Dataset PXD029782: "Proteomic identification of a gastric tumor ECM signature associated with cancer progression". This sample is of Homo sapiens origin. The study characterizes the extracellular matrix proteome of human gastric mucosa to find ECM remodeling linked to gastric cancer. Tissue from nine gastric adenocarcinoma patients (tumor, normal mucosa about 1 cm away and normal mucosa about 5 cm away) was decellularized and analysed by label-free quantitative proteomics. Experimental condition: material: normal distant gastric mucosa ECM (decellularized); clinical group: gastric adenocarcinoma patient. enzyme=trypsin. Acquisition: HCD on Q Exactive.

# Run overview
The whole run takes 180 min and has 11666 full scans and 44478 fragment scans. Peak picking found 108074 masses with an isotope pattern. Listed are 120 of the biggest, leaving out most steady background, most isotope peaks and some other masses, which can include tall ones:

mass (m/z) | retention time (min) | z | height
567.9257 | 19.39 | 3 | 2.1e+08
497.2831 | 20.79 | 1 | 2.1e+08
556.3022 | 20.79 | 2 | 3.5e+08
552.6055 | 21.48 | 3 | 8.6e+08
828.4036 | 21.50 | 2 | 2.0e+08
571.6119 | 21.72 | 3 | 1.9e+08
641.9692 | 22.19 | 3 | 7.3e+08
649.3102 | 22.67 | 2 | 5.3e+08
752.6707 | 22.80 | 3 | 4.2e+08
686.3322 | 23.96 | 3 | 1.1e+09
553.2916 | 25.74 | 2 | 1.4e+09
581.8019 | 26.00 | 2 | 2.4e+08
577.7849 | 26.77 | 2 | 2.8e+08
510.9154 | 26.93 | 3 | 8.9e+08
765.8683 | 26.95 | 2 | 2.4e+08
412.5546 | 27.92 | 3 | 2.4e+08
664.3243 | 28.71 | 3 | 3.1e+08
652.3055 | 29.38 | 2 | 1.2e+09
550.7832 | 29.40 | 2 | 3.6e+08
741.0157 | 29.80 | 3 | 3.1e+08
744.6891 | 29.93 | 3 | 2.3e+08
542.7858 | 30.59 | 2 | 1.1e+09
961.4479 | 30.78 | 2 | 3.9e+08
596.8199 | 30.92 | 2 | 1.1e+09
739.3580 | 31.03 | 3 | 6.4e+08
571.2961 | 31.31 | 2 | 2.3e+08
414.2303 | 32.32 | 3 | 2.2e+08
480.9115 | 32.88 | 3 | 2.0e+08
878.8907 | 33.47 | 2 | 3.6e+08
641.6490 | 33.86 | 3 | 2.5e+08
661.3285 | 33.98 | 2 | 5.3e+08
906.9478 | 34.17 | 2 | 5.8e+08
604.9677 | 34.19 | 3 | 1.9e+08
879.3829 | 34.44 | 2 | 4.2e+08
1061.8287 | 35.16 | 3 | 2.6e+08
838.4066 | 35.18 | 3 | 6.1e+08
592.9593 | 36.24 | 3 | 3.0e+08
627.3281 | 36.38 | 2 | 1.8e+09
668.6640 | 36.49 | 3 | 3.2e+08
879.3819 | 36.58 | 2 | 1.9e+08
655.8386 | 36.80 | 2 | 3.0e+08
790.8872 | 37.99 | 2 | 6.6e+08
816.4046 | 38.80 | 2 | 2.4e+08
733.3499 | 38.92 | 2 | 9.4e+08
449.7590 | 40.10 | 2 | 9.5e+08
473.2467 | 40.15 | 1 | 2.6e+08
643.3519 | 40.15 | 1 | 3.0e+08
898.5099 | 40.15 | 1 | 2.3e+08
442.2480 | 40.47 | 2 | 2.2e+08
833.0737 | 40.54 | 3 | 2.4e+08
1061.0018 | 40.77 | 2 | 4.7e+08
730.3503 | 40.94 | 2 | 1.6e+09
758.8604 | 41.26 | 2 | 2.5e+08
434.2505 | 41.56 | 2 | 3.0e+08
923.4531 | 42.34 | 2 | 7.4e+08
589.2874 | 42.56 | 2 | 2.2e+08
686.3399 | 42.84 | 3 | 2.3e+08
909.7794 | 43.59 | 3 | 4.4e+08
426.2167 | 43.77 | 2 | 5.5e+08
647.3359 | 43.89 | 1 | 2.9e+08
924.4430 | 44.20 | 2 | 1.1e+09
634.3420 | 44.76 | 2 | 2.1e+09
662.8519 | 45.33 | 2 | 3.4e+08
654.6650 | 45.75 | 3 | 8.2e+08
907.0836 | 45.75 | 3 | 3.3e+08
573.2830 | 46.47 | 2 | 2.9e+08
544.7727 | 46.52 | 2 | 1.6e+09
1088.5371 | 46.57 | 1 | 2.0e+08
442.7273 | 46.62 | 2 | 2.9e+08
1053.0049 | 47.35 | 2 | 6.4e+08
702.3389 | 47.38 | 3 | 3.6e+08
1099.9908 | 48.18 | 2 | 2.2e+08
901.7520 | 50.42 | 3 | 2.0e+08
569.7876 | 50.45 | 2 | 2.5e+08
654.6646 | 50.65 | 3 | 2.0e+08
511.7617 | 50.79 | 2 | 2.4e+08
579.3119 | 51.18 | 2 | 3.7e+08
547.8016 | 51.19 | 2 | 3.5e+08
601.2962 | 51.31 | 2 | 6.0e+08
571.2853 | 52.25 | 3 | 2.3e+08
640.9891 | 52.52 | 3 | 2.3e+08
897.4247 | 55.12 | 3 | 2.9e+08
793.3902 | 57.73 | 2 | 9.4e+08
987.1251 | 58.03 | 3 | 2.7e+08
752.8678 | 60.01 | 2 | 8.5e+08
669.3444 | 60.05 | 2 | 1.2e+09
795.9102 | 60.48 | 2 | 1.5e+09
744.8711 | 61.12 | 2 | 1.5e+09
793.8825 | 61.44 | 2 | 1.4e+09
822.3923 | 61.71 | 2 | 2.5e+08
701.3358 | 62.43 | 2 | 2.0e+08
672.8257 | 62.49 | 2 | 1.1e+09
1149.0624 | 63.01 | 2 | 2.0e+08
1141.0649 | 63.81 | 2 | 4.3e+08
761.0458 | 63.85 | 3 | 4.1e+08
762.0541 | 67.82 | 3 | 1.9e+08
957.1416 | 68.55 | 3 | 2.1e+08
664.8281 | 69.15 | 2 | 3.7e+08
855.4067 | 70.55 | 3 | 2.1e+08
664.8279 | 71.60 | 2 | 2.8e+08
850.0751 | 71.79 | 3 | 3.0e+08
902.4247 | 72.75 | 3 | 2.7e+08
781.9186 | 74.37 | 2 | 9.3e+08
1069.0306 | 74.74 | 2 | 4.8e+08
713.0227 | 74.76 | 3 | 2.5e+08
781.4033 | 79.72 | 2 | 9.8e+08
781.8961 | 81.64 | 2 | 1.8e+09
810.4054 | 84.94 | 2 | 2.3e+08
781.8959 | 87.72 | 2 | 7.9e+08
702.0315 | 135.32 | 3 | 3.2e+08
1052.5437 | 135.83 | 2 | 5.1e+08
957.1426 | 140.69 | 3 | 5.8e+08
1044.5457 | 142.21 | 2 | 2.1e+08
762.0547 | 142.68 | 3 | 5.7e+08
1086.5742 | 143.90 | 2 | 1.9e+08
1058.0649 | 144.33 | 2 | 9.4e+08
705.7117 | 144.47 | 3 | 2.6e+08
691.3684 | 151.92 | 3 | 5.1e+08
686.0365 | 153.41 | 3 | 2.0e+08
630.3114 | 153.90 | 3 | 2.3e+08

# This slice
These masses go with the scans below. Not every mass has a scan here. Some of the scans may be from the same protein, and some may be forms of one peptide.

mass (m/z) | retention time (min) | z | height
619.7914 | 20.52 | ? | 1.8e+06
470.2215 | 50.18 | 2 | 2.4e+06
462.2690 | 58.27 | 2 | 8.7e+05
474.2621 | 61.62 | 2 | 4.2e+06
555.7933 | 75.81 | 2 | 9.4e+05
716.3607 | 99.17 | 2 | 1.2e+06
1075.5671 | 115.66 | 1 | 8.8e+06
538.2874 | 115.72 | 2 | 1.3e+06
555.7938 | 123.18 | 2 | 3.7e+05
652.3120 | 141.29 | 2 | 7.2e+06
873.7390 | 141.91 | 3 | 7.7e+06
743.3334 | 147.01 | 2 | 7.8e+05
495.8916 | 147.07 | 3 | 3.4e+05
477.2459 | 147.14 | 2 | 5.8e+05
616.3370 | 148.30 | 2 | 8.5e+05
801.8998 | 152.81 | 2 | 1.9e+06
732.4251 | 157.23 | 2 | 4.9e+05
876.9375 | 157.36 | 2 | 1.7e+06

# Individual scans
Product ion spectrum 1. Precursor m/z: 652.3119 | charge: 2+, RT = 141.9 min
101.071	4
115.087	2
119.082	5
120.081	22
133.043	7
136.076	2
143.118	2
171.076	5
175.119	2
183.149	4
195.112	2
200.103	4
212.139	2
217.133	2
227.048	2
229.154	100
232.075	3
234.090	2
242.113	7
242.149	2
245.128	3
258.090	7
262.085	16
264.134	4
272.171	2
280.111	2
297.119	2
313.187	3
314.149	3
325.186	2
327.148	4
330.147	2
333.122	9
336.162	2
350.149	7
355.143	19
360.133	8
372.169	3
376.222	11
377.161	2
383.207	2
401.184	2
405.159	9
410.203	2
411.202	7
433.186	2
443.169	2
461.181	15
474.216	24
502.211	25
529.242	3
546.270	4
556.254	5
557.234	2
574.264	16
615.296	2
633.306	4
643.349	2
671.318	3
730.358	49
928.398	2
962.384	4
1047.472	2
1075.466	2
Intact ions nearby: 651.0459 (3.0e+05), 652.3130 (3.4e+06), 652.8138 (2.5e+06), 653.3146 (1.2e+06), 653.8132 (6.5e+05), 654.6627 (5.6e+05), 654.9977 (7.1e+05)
Putative peptide: TC[Carbamidomethyl]AQLPPC[Carbamidomethyl]FPI
Certainty: 0.99
Protein: Eosinophil peroxidase (EPX, P11678)
What each peak is:
| m/z | ion |
|---|---|
| 229.15 | y(2) |
| 376.22 | y(3) |
| 633.31 | y(5) |
| 730.36 | y(6) |
| 262.09 | b(2) |
| 333.12 | b(3) |
| 461.18 | b(4) |
| 574.26 | b(5) |
| 671.32 | b(6) |
| 928.40 | b(8) |
| 1075.47 | b(9) |
| 443.17 | b(4)-H2O |
| 556.25 | b(5)-H2O |
| 557.23 | b(5)-NH3 |
| 234.09 | a(2) |
| 433.19 | a(4) |
| 546.27 | a(5) |
| 1047.47 | a(9) |
| 195.11 | int. PP |
| 200.10 | int. AQ |
| 217.13 | int. FP-CO |
| 232.08 | int. C[Carbamidomethyl]A |
| 242.15 | int. QL |
| 245.13 | int. FP |
| 258.09 | int. PC[Carbamidomethyl] |
| 313.19 | int. AQL |
| 355.14 | int. PPC[Carbamidomethyl] |
| 360.13 | int. C[Carbamidomethyl]AQ |
| 405.16 | int. PC[Carbamidomethyl]F |
| 502.21 | int. PPC[Carbamidomethyl]F |
| 101.07 | imm. Q |
| 120.08 | imm. F |
| 133.04 | imm. C(cam) |

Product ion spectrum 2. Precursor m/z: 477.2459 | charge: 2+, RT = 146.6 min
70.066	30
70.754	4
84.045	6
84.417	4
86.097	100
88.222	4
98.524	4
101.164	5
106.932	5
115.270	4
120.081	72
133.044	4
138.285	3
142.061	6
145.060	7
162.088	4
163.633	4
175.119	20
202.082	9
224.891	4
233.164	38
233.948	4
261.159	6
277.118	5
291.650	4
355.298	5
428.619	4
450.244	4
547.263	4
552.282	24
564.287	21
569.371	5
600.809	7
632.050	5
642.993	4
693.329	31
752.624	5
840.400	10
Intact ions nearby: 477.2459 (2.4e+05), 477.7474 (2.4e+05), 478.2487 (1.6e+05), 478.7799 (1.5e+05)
Putative peptide: LFENQFR
Certainty: 0.98
Protein: Eosinophil peroxidase (EPX, P11678)
What each peak is:
| m/z | ion |
|---|---|
| 175.12 | y(1) |
| 450.24 | y(3) |
| 564.29 | y(4) |
| 693.33 | y(5) |
| 840.40 | y(6) |
| 261.16 | b(2) |
| 547.26 | y(4)-NH3 |
| 233.16 | a(2) |
| 277.12 | int. FE |
| 84.05 | imm. E-H2O |
| 86.10 | imm. L/I |
| 120.08 | imm. F |

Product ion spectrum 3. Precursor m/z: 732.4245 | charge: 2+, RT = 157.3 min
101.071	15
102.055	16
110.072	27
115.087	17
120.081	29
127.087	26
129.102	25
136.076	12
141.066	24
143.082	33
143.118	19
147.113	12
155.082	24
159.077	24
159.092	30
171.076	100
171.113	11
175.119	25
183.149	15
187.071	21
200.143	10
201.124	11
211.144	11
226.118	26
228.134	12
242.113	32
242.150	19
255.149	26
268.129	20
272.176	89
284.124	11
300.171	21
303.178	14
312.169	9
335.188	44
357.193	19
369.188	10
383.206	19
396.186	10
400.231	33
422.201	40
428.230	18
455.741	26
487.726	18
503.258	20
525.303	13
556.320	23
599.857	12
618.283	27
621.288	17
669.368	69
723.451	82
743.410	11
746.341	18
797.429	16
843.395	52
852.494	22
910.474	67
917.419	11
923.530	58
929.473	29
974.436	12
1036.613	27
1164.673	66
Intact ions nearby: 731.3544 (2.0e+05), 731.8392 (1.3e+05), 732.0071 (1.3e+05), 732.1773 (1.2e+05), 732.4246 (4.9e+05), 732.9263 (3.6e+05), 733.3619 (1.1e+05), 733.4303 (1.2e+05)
Putative peptide: WIGAIAEPLLPGAR
Certainty: 0.99
Protein: Eosinophil peroxidase (EPX, P11678)
What each peak is:
| m/z | ion |
|---|---|
| 175.12 | y(1) |
| 303.18 | y(3) |
| 400.23 | y(4) |
| 723.45 | y(7) |
| 852.49 | y(8) |
| 923.53 | y(9) |
| 1036.61 | y(10) |
| 1164.67 | y(12) |
| 300.17 | b(2) |
| 357.19 | b(3) |
| 428.23 | b(4) |
| 383.21 | y(4)-NH3 |
| 272.18 | a(2) |
| 226.12 | int. PGA |
| 242.15 | int. IGA |
| 102.06 | imm. E |
| 159.09 | imm. W |

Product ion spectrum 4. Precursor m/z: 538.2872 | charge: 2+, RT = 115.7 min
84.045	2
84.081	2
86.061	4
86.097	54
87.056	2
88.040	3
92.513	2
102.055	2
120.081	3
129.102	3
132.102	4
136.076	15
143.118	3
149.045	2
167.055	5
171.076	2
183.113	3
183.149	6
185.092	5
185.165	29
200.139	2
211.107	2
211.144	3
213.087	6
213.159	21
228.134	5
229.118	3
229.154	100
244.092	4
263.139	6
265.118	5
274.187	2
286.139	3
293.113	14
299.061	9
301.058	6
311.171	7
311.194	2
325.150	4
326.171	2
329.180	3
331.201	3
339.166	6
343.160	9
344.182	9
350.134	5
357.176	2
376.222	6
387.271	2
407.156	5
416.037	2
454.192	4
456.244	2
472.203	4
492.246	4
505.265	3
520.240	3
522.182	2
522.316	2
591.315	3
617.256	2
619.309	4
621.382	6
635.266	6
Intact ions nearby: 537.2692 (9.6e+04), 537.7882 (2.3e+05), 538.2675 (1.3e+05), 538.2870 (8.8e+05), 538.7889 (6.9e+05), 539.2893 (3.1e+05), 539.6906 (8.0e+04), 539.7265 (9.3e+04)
Putative peptide: IVYEGGIDPI
Certainty: 0.99
Protein: Eosinophil peroxidase (EPX, P11678)
What each peak is:
| m/z | ion |
|---|---|
| 132.10 | y(1) |
| 229.15 | y(2) |
| 344.18 | y(3) |
| 213.16 | b(2) |
| 376.22 | b(3) |
| 505.27 | b(4) |
| 619.31 | b(6) |
| 211.14 | y(2)-H2O |
| 326.17 | y(3)-H2O |
| 185.17 | a(2) |
| 591.32 | a(6) |
| 185.09 | int. DP-CO |
| 213.09 | int. DP |
| 228.13 | int. GGI |
| 229.12 | int. ID |
| 244.09 | int. EGG |
| 263.14 | int. VY |
| 265.12 | int. YE-CO |
| 286.14 | int. GID |
| 293.11 | int. YE |
| 343.16 | int. GGID |
| 350.13 | int. YEG |
| 357.18 | int. EGGI |
| 407.16 | int. YEGG |
| 84.05 | imm. E-H2O |
| 86.10 | imm. L/I |
| 88.04 | imm. D |
| 102.06 | imm. E |
| 136.08 | imm. Y |

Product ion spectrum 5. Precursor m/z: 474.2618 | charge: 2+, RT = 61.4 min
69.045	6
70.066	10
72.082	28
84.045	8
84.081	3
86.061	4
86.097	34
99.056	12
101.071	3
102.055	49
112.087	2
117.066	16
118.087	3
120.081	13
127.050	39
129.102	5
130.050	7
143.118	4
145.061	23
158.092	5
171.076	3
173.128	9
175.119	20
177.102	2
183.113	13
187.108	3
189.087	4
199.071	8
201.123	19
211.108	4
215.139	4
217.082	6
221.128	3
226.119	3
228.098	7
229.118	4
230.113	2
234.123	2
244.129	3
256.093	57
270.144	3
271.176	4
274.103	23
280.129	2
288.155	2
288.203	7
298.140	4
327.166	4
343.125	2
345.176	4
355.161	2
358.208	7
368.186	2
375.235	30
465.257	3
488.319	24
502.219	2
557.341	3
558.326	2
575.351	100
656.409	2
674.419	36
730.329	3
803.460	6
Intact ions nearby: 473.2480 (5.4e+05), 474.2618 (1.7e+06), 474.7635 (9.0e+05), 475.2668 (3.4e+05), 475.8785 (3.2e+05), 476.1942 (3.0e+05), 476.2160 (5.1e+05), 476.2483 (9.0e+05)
Putative peptide: GSEVSLSLR
Certainty: 0.99
Protein: Eosinophil peroxidase (EPX, P11678)
What each peak is:
| m/z | ion |
|---|---|
| 175.12 | y(1) |
| 288.20 | y(2) |
| 375.24 | y(3) |
| 488.32 | y(4) |
| 575.35 | y(5) |
| 674.42 | y(6) |
| 803.46 | y(7) |
| 145.06 | b(2) |
| 274.10 | b(3) |
| 158.09 | y(1)-NH3 |
| 271.18 | y(2)-NH3 |
| 358.21 | y(3)-NH3 |
| 557.34 | y(5)-H2O |
| 558.33 | y(5)-NH3 |
| 656.41 | y(6)-H2O |
| 127.05 | b(2)-H2O |
| 256.09 | b(3)-H2O |
| 355.16 | b(4)-H2O |
| 117.07 | a(2) |
| 465.26 | precursor-H2O^2 |
| 173.13 | int. SL-CO |
| 183.11 | int. SL-H2O |
| 187.11 | int. VS |
| 189.09 | int. SE-CO |
| 199.07 | int. SE-H2O |
| 201.12 | int. SL |
| 211.11 | int. EV-H2O |
| 217.08 | int. SE |
| 229.12 | int. EV |
| 270.14 | int. SLS-H2O |
| 288.16 | int. SLS |
| 72.08 | imm. V |
| 84.05 | imm. E-H2O |
| 86.10 | imm. L/I |
| 102.06 | imm. E |
| 112.09 | imm. R-NH3 |

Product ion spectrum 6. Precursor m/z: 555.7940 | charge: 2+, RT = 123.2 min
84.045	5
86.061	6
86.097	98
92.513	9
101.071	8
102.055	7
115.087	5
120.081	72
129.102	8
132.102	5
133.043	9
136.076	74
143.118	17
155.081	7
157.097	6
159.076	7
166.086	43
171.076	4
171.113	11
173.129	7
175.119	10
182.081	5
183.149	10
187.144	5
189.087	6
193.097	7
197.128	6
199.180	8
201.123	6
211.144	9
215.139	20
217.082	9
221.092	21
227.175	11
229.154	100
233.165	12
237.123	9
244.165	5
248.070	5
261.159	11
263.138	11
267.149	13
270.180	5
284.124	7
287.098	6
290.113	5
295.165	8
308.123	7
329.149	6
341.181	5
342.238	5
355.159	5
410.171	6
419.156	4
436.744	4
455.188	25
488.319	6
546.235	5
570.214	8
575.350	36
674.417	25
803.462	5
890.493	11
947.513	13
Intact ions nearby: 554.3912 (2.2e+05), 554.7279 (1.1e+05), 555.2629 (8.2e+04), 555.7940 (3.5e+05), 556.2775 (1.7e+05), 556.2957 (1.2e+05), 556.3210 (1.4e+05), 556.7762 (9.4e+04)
Relative to scan 5, this peptide measures about 163.06 Da heavier. The peaks in common include that scan's y(1), y(4), y(5), y(6) and y(7). Shifted by that mass: that scan's b(2) to 308.12 (b(3) here).
Putative peptide: YGSEVSLSLR
Certainty: 0.99
Protein: Eosinophil peroxidase (EPX, P11678)
What each peak is:
| m/z | ion |
|---|---|
| 175.12 | y(1) |
| 488.32 | y(4) |
| 575.35 | y(5) |
| 674.42 | y(6) |
| 803.46 | y(7) |
| 890.49 | y(8) |
| 947.51 | y(9) |
| 221.09 | b(2) |
| 308.12 | b(3) |
| 436.74 | y(8)-H2O^2 |
| 290.11 | b(3)-H2O |
| 419.16 | b(4)-H2O |
| 193.10 | a(2) |
| 84.05 | imm. E-H2O |
| 86.10 | imm. L/I |
| 102.06 | imm. E |
| 136.08 | imm. Y |

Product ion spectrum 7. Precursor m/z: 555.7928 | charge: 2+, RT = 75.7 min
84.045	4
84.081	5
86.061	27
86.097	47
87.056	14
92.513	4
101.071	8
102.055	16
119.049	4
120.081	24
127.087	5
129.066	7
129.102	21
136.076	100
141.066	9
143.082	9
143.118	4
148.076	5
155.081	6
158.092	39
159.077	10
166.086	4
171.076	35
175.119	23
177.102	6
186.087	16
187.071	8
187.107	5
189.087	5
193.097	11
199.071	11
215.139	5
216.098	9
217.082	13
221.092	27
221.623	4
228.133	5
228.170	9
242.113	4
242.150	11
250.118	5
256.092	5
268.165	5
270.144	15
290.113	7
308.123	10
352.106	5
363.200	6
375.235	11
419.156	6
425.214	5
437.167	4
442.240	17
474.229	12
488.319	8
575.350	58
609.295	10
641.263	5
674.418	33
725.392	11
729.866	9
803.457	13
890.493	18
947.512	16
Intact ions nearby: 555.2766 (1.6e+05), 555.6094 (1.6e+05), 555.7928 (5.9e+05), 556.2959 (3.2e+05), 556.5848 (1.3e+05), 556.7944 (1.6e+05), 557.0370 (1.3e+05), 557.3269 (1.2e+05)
Same precursor as scan 6, but 47 min earlier. Shared peaks include that scan's b(3), y(1), y(4), y(5), y(6), y(7), y(8) and y(9).
Putative peptide: YGSEVSLSLR
Certainty: 0.99
Protein: Eosinophil peroxidase (EPX, P11678)
What each peak is:
| m/z | ion |
|---|---|
| 175.12 | y(1) |
| 375.24 | y(3) |
| 488.32 | y(4) |
| 575.35 | y(5) |
| 674.42 | y(6) |
| 803.46 | y(7) |
| 890.49 | y(8) |
| 947.51 | y(9) |
| 221.09 | b(2) |
| 308.12 | b(3) |
| 437.17 | b(4) |
| 158.09 | y(1)-NH3 |
| 290.11 | b(3)-H2O |
| 419.16 | b(4)-H2O |
| 193.10 | a(2) |
| 187.11 | int. VS |
| 189.09 | int. SE-CO |
| 199.07 | int. SE-H2O |
| 217.08 | int. SE |
| 84.05 | imm. E-H2O |
| 86.10 | imm. L/I |
| 102.06 | imm. E |
| 136.08 | imm. Y |

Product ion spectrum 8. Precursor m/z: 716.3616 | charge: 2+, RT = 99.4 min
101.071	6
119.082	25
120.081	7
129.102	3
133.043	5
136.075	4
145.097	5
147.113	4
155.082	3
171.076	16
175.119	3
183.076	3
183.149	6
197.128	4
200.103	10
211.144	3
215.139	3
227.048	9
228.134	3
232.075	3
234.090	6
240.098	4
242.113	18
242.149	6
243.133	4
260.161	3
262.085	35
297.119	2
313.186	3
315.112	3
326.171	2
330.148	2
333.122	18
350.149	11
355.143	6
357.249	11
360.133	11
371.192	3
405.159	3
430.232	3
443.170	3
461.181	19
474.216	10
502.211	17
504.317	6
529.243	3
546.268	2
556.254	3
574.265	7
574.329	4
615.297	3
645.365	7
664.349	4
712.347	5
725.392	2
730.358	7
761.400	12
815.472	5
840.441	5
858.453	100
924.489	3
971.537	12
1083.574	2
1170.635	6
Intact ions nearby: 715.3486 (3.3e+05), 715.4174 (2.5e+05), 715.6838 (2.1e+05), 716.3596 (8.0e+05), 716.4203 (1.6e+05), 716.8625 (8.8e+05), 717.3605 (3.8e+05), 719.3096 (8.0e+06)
Relative to scan 1, the neutral mass is about 128.10 Da heavier. The peaks in common include scan 1's b(2), b(3), b(4) and b(5). Shifted by that mass: that scan's y(2) to 357.25 (y(3) here), y(3) to 504.32 (y(4) here), y(5) to 761.40 (y(6) here), y(6) to 858.45 (y(7) here).
Putative peptide: TC[Carbamidomethyl]AQLPPC[Carbamidomethyl]FPIK
Certainty: 0.99
Protein: Eosinophil peroxidase (EPX, P11678)
What each peak is:
| m/z | ion |
|---|---|
| 147.11 | y(1) |
| 357.25 | y(3) |
| 504.32 | y(4) |
| 664.35 | y(5) |
| 761.40 | y(6) |
| 858.45 | y(7) |
| 971.54 | y(8) |
| 1170.64 | y(10) |
| 262.09 | b(2) |
| 333.12 | b(3) |
| 461.18 | b(4) |
| 574.27 | b(5) |
| 129.10 | y(1)-H2O |
| 315.11 | b(3)-H2O |
| 443.17 | b(4)-H2O |
| 556.25 | b(5)-H2O |
| 234.09 | a(2) |
| 546.27 | a(5) |
| 183.15 | int. LP-CO |
| 200.10 | int. AQ |
| 211.14 | int. LP |
| 232.08 | int. C[Carbamidomethyl]A |
| 242.15 | int. QL |
| 313.19 | int. AQL |
| 355.14 | int. PPC[Carbamidomethyl] |
| 360.13 | int. C[Carbamidomethyl]AQ |
| 405.16 | int. PC[Carbamidomethyl]F |
| 502.21 | int. PPC[Carbamidomethyl]F |
| 615.30 | int. PC[Carbamidomethyl]FPI |
| 712.35 | int. PPC[Carbamidomethyl]FPI |
| 101.07 | imm. Q |
| 120.08 | imm. F |
| 133.04 | imm. C(cam) |

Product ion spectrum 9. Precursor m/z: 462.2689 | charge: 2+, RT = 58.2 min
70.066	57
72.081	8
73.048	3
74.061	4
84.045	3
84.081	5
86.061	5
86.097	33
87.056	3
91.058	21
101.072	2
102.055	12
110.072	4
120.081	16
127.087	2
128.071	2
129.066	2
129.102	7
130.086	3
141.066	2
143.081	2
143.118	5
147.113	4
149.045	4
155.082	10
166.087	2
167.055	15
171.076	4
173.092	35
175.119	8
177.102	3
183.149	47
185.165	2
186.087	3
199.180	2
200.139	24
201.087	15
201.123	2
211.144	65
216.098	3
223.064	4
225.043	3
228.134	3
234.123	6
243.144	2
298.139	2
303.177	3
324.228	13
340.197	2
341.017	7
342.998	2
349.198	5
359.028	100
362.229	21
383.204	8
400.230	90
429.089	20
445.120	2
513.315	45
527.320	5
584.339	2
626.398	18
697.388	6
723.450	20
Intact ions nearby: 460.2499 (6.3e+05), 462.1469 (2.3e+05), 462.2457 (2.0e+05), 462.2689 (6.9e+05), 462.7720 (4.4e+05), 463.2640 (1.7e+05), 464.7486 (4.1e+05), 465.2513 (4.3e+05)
Relative to scan 3, the neutral mass is about 540.31 Da lighter. The peaks in common include that scan's y(1), y(3), y(4) and y(7).
Putative peptide: AEPLLPGAR
Certainty: 0.99
Protein: Eosinophil peroxidase (EPX, P11678)
What each peak is:
| m/z | ion |
|---|---|
| 175.12 | y(1) |
| 303.18 | y(3) |
| 400.23 | y(4) |
| 513.32 | y(5) |
| 626.40 | y(6) |
| 723.45 | y(7) |
| 362.23 | y(7)^2 |
| 201.09 | b(2) |
| 298.14 | b(3) |
| 383.20 | y(4)-NH3 |
| 173.09 | a(2) |
| 101.07 | int. GA-CO |
| 127.09 | int. PG-CO |
| 129.07 | int. GA |
| 155.08 | int. PG |
| 183.15 | int. PL-CO |
| 211.14 | int. PL |
| 324.23 | int. PLL |
| 70.07 | imm. P |
| 84.05 | imm. E-H2O |
| 86.10 | imm. L/I |
| 102.06 | imm. E |

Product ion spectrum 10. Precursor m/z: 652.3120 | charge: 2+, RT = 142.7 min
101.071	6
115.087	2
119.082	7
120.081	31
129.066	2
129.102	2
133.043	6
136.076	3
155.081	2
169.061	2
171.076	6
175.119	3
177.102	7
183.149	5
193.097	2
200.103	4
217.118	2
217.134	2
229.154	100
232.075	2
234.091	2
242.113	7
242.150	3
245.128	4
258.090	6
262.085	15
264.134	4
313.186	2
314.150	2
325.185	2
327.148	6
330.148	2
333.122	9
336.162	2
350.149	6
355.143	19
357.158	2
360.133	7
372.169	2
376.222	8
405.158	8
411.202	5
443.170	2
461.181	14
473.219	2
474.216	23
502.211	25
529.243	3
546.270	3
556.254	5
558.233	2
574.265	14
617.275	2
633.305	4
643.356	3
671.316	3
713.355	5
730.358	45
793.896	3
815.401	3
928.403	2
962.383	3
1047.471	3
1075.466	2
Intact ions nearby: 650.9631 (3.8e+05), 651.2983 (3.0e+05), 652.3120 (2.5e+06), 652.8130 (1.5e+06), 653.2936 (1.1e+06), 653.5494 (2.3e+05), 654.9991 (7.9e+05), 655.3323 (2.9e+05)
Same precursor as scan 1. Shared peaks include scan 1's b(5), b(6), b(8), b(9), y(2), y(3), y(5) and y(6).
Putative peptide: TC[Carbamidomethyl]AQLPPC[Carbamidomethyl]FPI
Certainty: 0.99
Protein: Eosinophil peroxidase (EPX, P11678)
What each peak is:
| m/z | ion |
|---|---|
| 229.15 | y(2) |
| 376.22 | y(3) |
| 633.31 | y(5) |
| 730.36 | y(6) |
| 262.09 | b(2) |
| 333.12 | b(3) |
| 461.18 | b(4) |
| 574.27 | b(5) |
| 671.32 | b(6) |
| 928.40 | b(8) |
| 1075.47 | b(9) |
| 443.17 | b(4)-H2O |
| 556.25 | b(5)-H2O |
| 234.09 | a(2) |
| 546.27 | a(5) |
| 1047.47 | a(9) |
| 200.10 | int. AQ |
| 217.13 | int. FP-CO |
| 232.08 | int. C[Carbamidomethyl]A |
| 242.15 | int. QL |
| 245.13 | int. FP |
| 258.09 | int. PC[Carbamidomethyl] |
| 313.19 | int. AQL |
| 355.14 | int. PPC[Carbamidomethyl] |
| 360.13 | int. C[Carbamidomethyl]AQ |
| 405.16 | int. PC[Carbamidomethyl]F |
| 473.22 | int. C[Carbamidomethyl]AQL |
| 502.21 | int. PPC[Carbamidomethyl]F |
| 101.07 | imm. Q |
| 120.08 | imm. F |
| 133.04 | imm. C(cam) |

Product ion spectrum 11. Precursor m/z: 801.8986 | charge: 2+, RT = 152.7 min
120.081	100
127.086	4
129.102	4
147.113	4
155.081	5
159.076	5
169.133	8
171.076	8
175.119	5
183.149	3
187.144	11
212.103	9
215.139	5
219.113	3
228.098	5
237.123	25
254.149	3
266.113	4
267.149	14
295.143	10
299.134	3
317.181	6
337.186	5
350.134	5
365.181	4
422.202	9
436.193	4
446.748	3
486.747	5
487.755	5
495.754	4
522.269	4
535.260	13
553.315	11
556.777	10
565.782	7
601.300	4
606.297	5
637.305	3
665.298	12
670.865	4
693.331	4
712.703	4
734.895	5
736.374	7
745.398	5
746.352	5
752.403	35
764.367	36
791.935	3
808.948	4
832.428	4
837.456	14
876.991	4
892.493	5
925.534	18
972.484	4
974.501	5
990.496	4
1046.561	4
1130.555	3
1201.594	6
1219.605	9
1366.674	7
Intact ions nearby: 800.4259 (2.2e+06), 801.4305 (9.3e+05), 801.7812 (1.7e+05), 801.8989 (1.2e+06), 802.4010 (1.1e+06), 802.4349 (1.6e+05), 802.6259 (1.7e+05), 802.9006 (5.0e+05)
Putative peptide: ASAPNSHVPLSSAFFA
Certainty: 0.85
Other possibilities: none of these (prob. 0.15)
Protein: Eosinophil peroxidase (EPX, P11678)
What each peak is:
| m/z | ion |
|---|---|
| 237.12 | y(2) |
| 159.08 | b(2) |
| 665.30 | b(7) |
| 764.37 | b(8) |
| 974.50 | b(10) |
| 487.76 | b(10)^2 |
| 1219.61 | b(13) |
| 1366.67 | b(14) |
| 219.11 | y(2)-H2O |
| 212.10 | b(3)-H2O |
| 746.35 | b(8)-H2O |
| 522.27 | b(11)-H2O^2 |
| 1130.56 | b(12)-H2O |
| 565.78 | b(12)-H2O^2 |
| 1201.59 | b(13)-H2O |
| 601.30 | b(13)-H2O^2 |
| 637.31 | a(7) |
| 736.37 | a(8) |
| 267.15 | int. FF-CO |
| 295.14 | int. FF |
| 299.13 | int. PNS |
| 436.19 | int. PNSH |
| 535.26 | int. PNSHV |
| 120.08 | imm. F |

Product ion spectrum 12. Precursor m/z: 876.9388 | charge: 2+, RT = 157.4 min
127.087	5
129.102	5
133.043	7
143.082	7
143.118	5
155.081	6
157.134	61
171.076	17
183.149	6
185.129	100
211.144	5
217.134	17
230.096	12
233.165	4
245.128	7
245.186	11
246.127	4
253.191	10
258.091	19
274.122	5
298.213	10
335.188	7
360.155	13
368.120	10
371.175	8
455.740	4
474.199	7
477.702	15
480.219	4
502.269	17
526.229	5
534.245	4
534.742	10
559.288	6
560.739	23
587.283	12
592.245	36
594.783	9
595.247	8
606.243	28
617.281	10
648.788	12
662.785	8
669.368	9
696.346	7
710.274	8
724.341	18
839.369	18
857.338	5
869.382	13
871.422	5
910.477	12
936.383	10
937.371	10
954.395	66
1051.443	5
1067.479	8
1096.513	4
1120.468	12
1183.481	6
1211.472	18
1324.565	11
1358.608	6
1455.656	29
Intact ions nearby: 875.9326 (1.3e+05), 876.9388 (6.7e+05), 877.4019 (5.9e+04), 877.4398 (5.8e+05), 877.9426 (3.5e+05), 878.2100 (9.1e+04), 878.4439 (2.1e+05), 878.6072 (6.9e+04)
Putative peptide: ALLPFDNLHDDPC[Carbamidomethyl]LL
Certainty: 0.99
Protein: Eosinophil peroxidase (EPX, P11678) (or a close relative)
What each peak is:
| m/z | ion |
|---|---|
| 245.19 | y(2) |
| 502.27 | y(4) |
| 869.38 | y(7) |
| 1096.51 | y(9) |
| 1358.61 | y(11) |
| 1455.66 | y(12) |
| 185.13 | b(2) |
| 298.21 | b(3) |
| 157.13 | a(2) |
| 360.16 | int. PFD |
| 368.12 | int. HDD |
| 371.18 | int. PC[Carbamidomethyl]L |
| 474.20 | int. PFDN |
| 480.22 | int. DNLH |
| 587.28 | int. PFDNL |
| 724.34 | int. PFDNLH |
| 133.04 | imm. C(cam) |

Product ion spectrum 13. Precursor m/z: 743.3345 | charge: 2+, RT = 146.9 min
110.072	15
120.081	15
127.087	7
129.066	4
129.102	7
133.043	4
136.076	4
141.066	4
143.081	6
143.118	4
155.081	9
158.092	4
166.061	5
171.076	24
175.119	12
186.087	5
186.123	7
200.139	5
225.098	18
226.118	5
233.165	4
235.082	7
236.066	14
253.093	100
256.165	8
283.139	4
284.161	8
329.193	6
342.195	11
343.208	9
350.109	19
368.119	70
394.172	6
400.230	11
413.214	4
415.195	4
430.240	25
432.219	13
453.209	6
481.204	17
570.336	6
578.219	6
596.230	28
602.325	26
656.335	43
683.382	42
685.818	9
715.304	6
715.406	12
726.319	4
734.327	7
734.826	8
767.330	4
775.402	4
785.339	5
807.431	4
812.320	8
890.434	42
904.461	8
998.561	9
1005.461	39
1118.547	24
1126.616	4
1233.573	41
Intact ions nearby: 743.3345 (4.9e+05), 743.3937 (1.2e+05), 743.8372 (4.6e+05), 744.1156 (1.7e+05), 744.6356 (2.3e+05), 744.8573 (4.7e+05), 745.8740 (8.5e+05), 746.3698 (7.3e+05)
Putative peptide: DHDLDFSPESPAR
Certainty: 0.99
Protein: Eosinophil peroxidase (EPX, P11678)
What each peak is:
| m/z | ion |
|---|---|
| 175.12 | y(1) |
| 343.21 | y(3) |
| 430.24 | y(4) |
| 656.34 | y(6) |
| 890.43 | y(8) |
| 1005.46 | y(9) |
| 1118.55 | y(10) |
| 1233.57 | y(11) |
| 685.82 | y(12)^2 |
| 253.09 | b(2) |
| 368.12 | b(3) |
| 481.20 | b(4) |
| 596.23 | b(5) |
| 158.09 | y(1)-NH3 |
| 413.21 | y(4)-NH3 |
| 235.08 | b(2)-H2O |
| 350.11 | b(3)-H2O |
| 578.22 | b(5)-H2O |
| 812.32 | b(7)-H2O |
| 225.10 | a(2) |
| 453.21 | a(4) |
| 734.33 | precursor-H2O^2 |
| 734.83 | precursor-NH3^2 |
| 110.07 | imm. H |
| 120.08 | imm. F |

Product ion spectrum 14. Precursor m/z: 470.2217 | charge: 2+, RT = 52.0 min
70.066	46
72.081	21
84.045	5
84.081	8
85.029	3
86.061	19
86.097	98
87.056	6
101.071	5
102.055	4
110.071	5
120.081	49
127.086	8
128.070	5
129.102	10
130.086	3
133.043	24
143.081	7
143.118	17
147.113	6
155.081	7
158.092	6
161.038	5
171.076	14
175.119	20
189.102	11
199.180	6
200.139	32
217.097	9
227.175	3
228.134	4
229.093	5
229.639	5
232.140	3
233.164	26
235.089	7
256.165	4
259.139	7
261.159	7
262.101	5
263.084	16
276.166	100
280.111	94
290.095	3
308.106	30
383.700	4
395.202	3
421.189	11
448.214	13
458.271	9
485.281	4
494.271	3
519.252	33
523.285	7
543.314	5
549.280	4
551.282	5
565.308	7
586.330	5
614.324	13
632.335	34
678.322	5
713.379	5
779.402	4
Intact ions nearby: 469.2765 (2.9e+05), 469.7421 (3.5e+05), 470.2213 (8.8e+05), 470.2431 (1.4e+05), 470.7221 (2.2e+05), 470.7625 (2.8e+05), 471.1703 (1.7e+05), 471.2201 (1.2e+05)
Putative peptide: C[Carbamidomethyl]FLAGDTR
Certainty: 0.99
Protein: Eosinophil peroxidase (EPX, P11678) (or a close relative)
What each peak is:
| m/z | ion |
|---|---|
| 175.12 | y(1) |
| 276.17 | y(2) |
| 448.21 | y(4) |
| 519.25 | y(5) |
| 632.34 | y(6) |
| 779.40 | y(7) |
| 308.11 | b(2) |
| 421.19 | b(3) |
| 158.09 | y(1)-NH3 |
| 259.14 | y(2)-NH3 |
| 614.32 | y(6)-H2O |
| 290.10 | b(2)-H2O |
| 133.04 | a(1) |
| 280.11 | a(2) |
| 233.16 | int. FL-CO |
| 261.16 | int. FL |
| 86.10 | imm. L/I |
| 120.08 | imm. F |

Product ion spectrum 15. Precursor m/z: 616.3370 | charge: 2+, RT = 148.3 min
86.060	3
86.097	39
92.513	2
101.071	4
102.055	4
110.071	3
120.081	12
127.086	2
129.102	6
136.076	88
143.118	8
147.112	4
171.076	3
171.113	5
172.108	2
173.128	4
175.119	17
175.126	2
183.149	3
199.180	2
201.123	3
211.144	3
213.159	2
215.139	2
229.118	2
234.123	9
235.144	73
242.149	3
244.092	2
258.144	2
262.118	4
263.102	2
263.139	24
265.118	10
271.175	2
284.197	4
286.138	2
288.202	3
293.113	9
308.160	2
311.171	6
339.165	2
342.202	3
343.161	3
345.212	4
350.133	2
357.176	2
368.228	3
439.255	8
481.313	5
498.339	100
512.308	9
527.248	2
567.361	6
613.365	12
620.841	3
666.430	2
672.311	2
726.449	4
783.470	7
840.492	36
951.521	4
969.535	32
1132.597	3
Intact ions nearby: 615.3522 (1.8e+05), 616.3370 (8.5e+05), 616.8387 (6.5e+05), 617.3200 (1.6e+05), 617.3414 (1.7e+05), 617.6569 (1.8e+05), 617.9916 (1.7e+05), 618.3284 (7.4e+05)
Putative peptide: VYEGGIDPILR
Certainty: 0.99
Protein: Eosinophil peroxidase (EPX, P11678)
What each peak is:
| m/z | ion |
|---|---|
| 175.12 | y(1) |
| 288.20 | y(2) |
| 498.34 | y(4) |
| 613.37 | y(5) |
| 726.45 | y(6) |
| 783.47 | y(7) |
| 840.49 | y(8) |
| 969.54 | y(9) |
| 1132.60 | y(10) |
| 263.14 | b(2) |
| 271.18 | y(2)-NH3 |
| 481.31 | y(4)-NH3 |
| 951.52 | y(9)-H2O |
| 235.14 | a(2) |
| 143.12 | int. GI-CO |
| 171.11 | int. GI |
| 183.15 | int. PI-CO |
| 201.12 | int. ID-CO |
| 211.14 | int. PI |
| 229.12 | int. ID |
| 244.09 | int. EGG |
| 265.12 | int. YE-CO |
| 286.14 | int. GID |
| 293.11 | int. YE |
| 343.16 | int. GGID |
| 350.13 | int. YEG |
| 357.18 | int. EGGI |
| 439.26 | int. IDPI |
| 86.10 | imm. L/I |
| 102.06 | imm. E |
| 136.08 | imm. Y |

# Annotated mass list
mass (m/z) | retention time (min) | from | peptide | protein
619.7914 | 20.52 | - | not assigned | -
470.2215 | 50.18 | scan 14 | C[Carbamidomethyl]FLAGDTR | EPX (or a close relative)
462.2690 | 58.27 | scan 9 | AEPLLPGAR | EPX
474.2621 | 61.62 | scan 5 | GSEVSLSLR | EPX
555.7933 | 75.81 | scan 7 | YGSEVSLSLR | EPX
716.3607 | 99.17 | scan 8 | TC[Carbamidomethyl]AQLPPC[Carbamidomethyl]FPIK | EPX
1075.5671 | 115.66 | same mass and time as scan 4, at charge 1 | IVYEGGIDPI | EPX
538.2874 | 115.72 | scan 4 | IVYEGGIDPI | EPX
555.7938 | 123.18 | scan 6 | YGSEVSLSLR | EPX
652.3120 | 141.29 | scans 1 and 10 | TC[Carbamidomethyl]AQLPPC[Carbamidomethyl]FPI | EPX
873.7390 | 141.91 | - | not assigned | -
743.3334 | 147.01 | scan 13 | DHDLDFSPESPAR | EPX
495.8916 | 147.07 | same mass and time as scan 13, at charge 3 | DHDLDFSPESPAR | EPX
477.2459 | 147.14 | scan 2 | LFENQFR | EPX
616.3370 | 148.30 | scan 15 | VYEGGIDPILR | EPX
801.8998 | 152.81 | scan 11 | ASAPNSHVPLSSAFFA | EPX
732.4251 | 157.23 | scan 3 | WIGAIAEPLLPGAR | EPX
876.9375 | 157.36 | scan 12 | ALLPFDNLHDDPC[Carbamidomethyl]LL | EPX (or a close relative)

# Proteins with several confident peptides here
- Scans 1, 2, 3, 4, 5, 6, 7, 8, 9, 10, 11, 12, 13, 14 and 15: 13 peptides of Eosinophil peroxidase (EPX, P11678). These scans cover residues 232-244, 256-267, 315-324, 347-361, 370-377, 490-505, 509-520, 615-628 and 636-642 of its 715 residues. 2 of the peptides could also come from a close relative.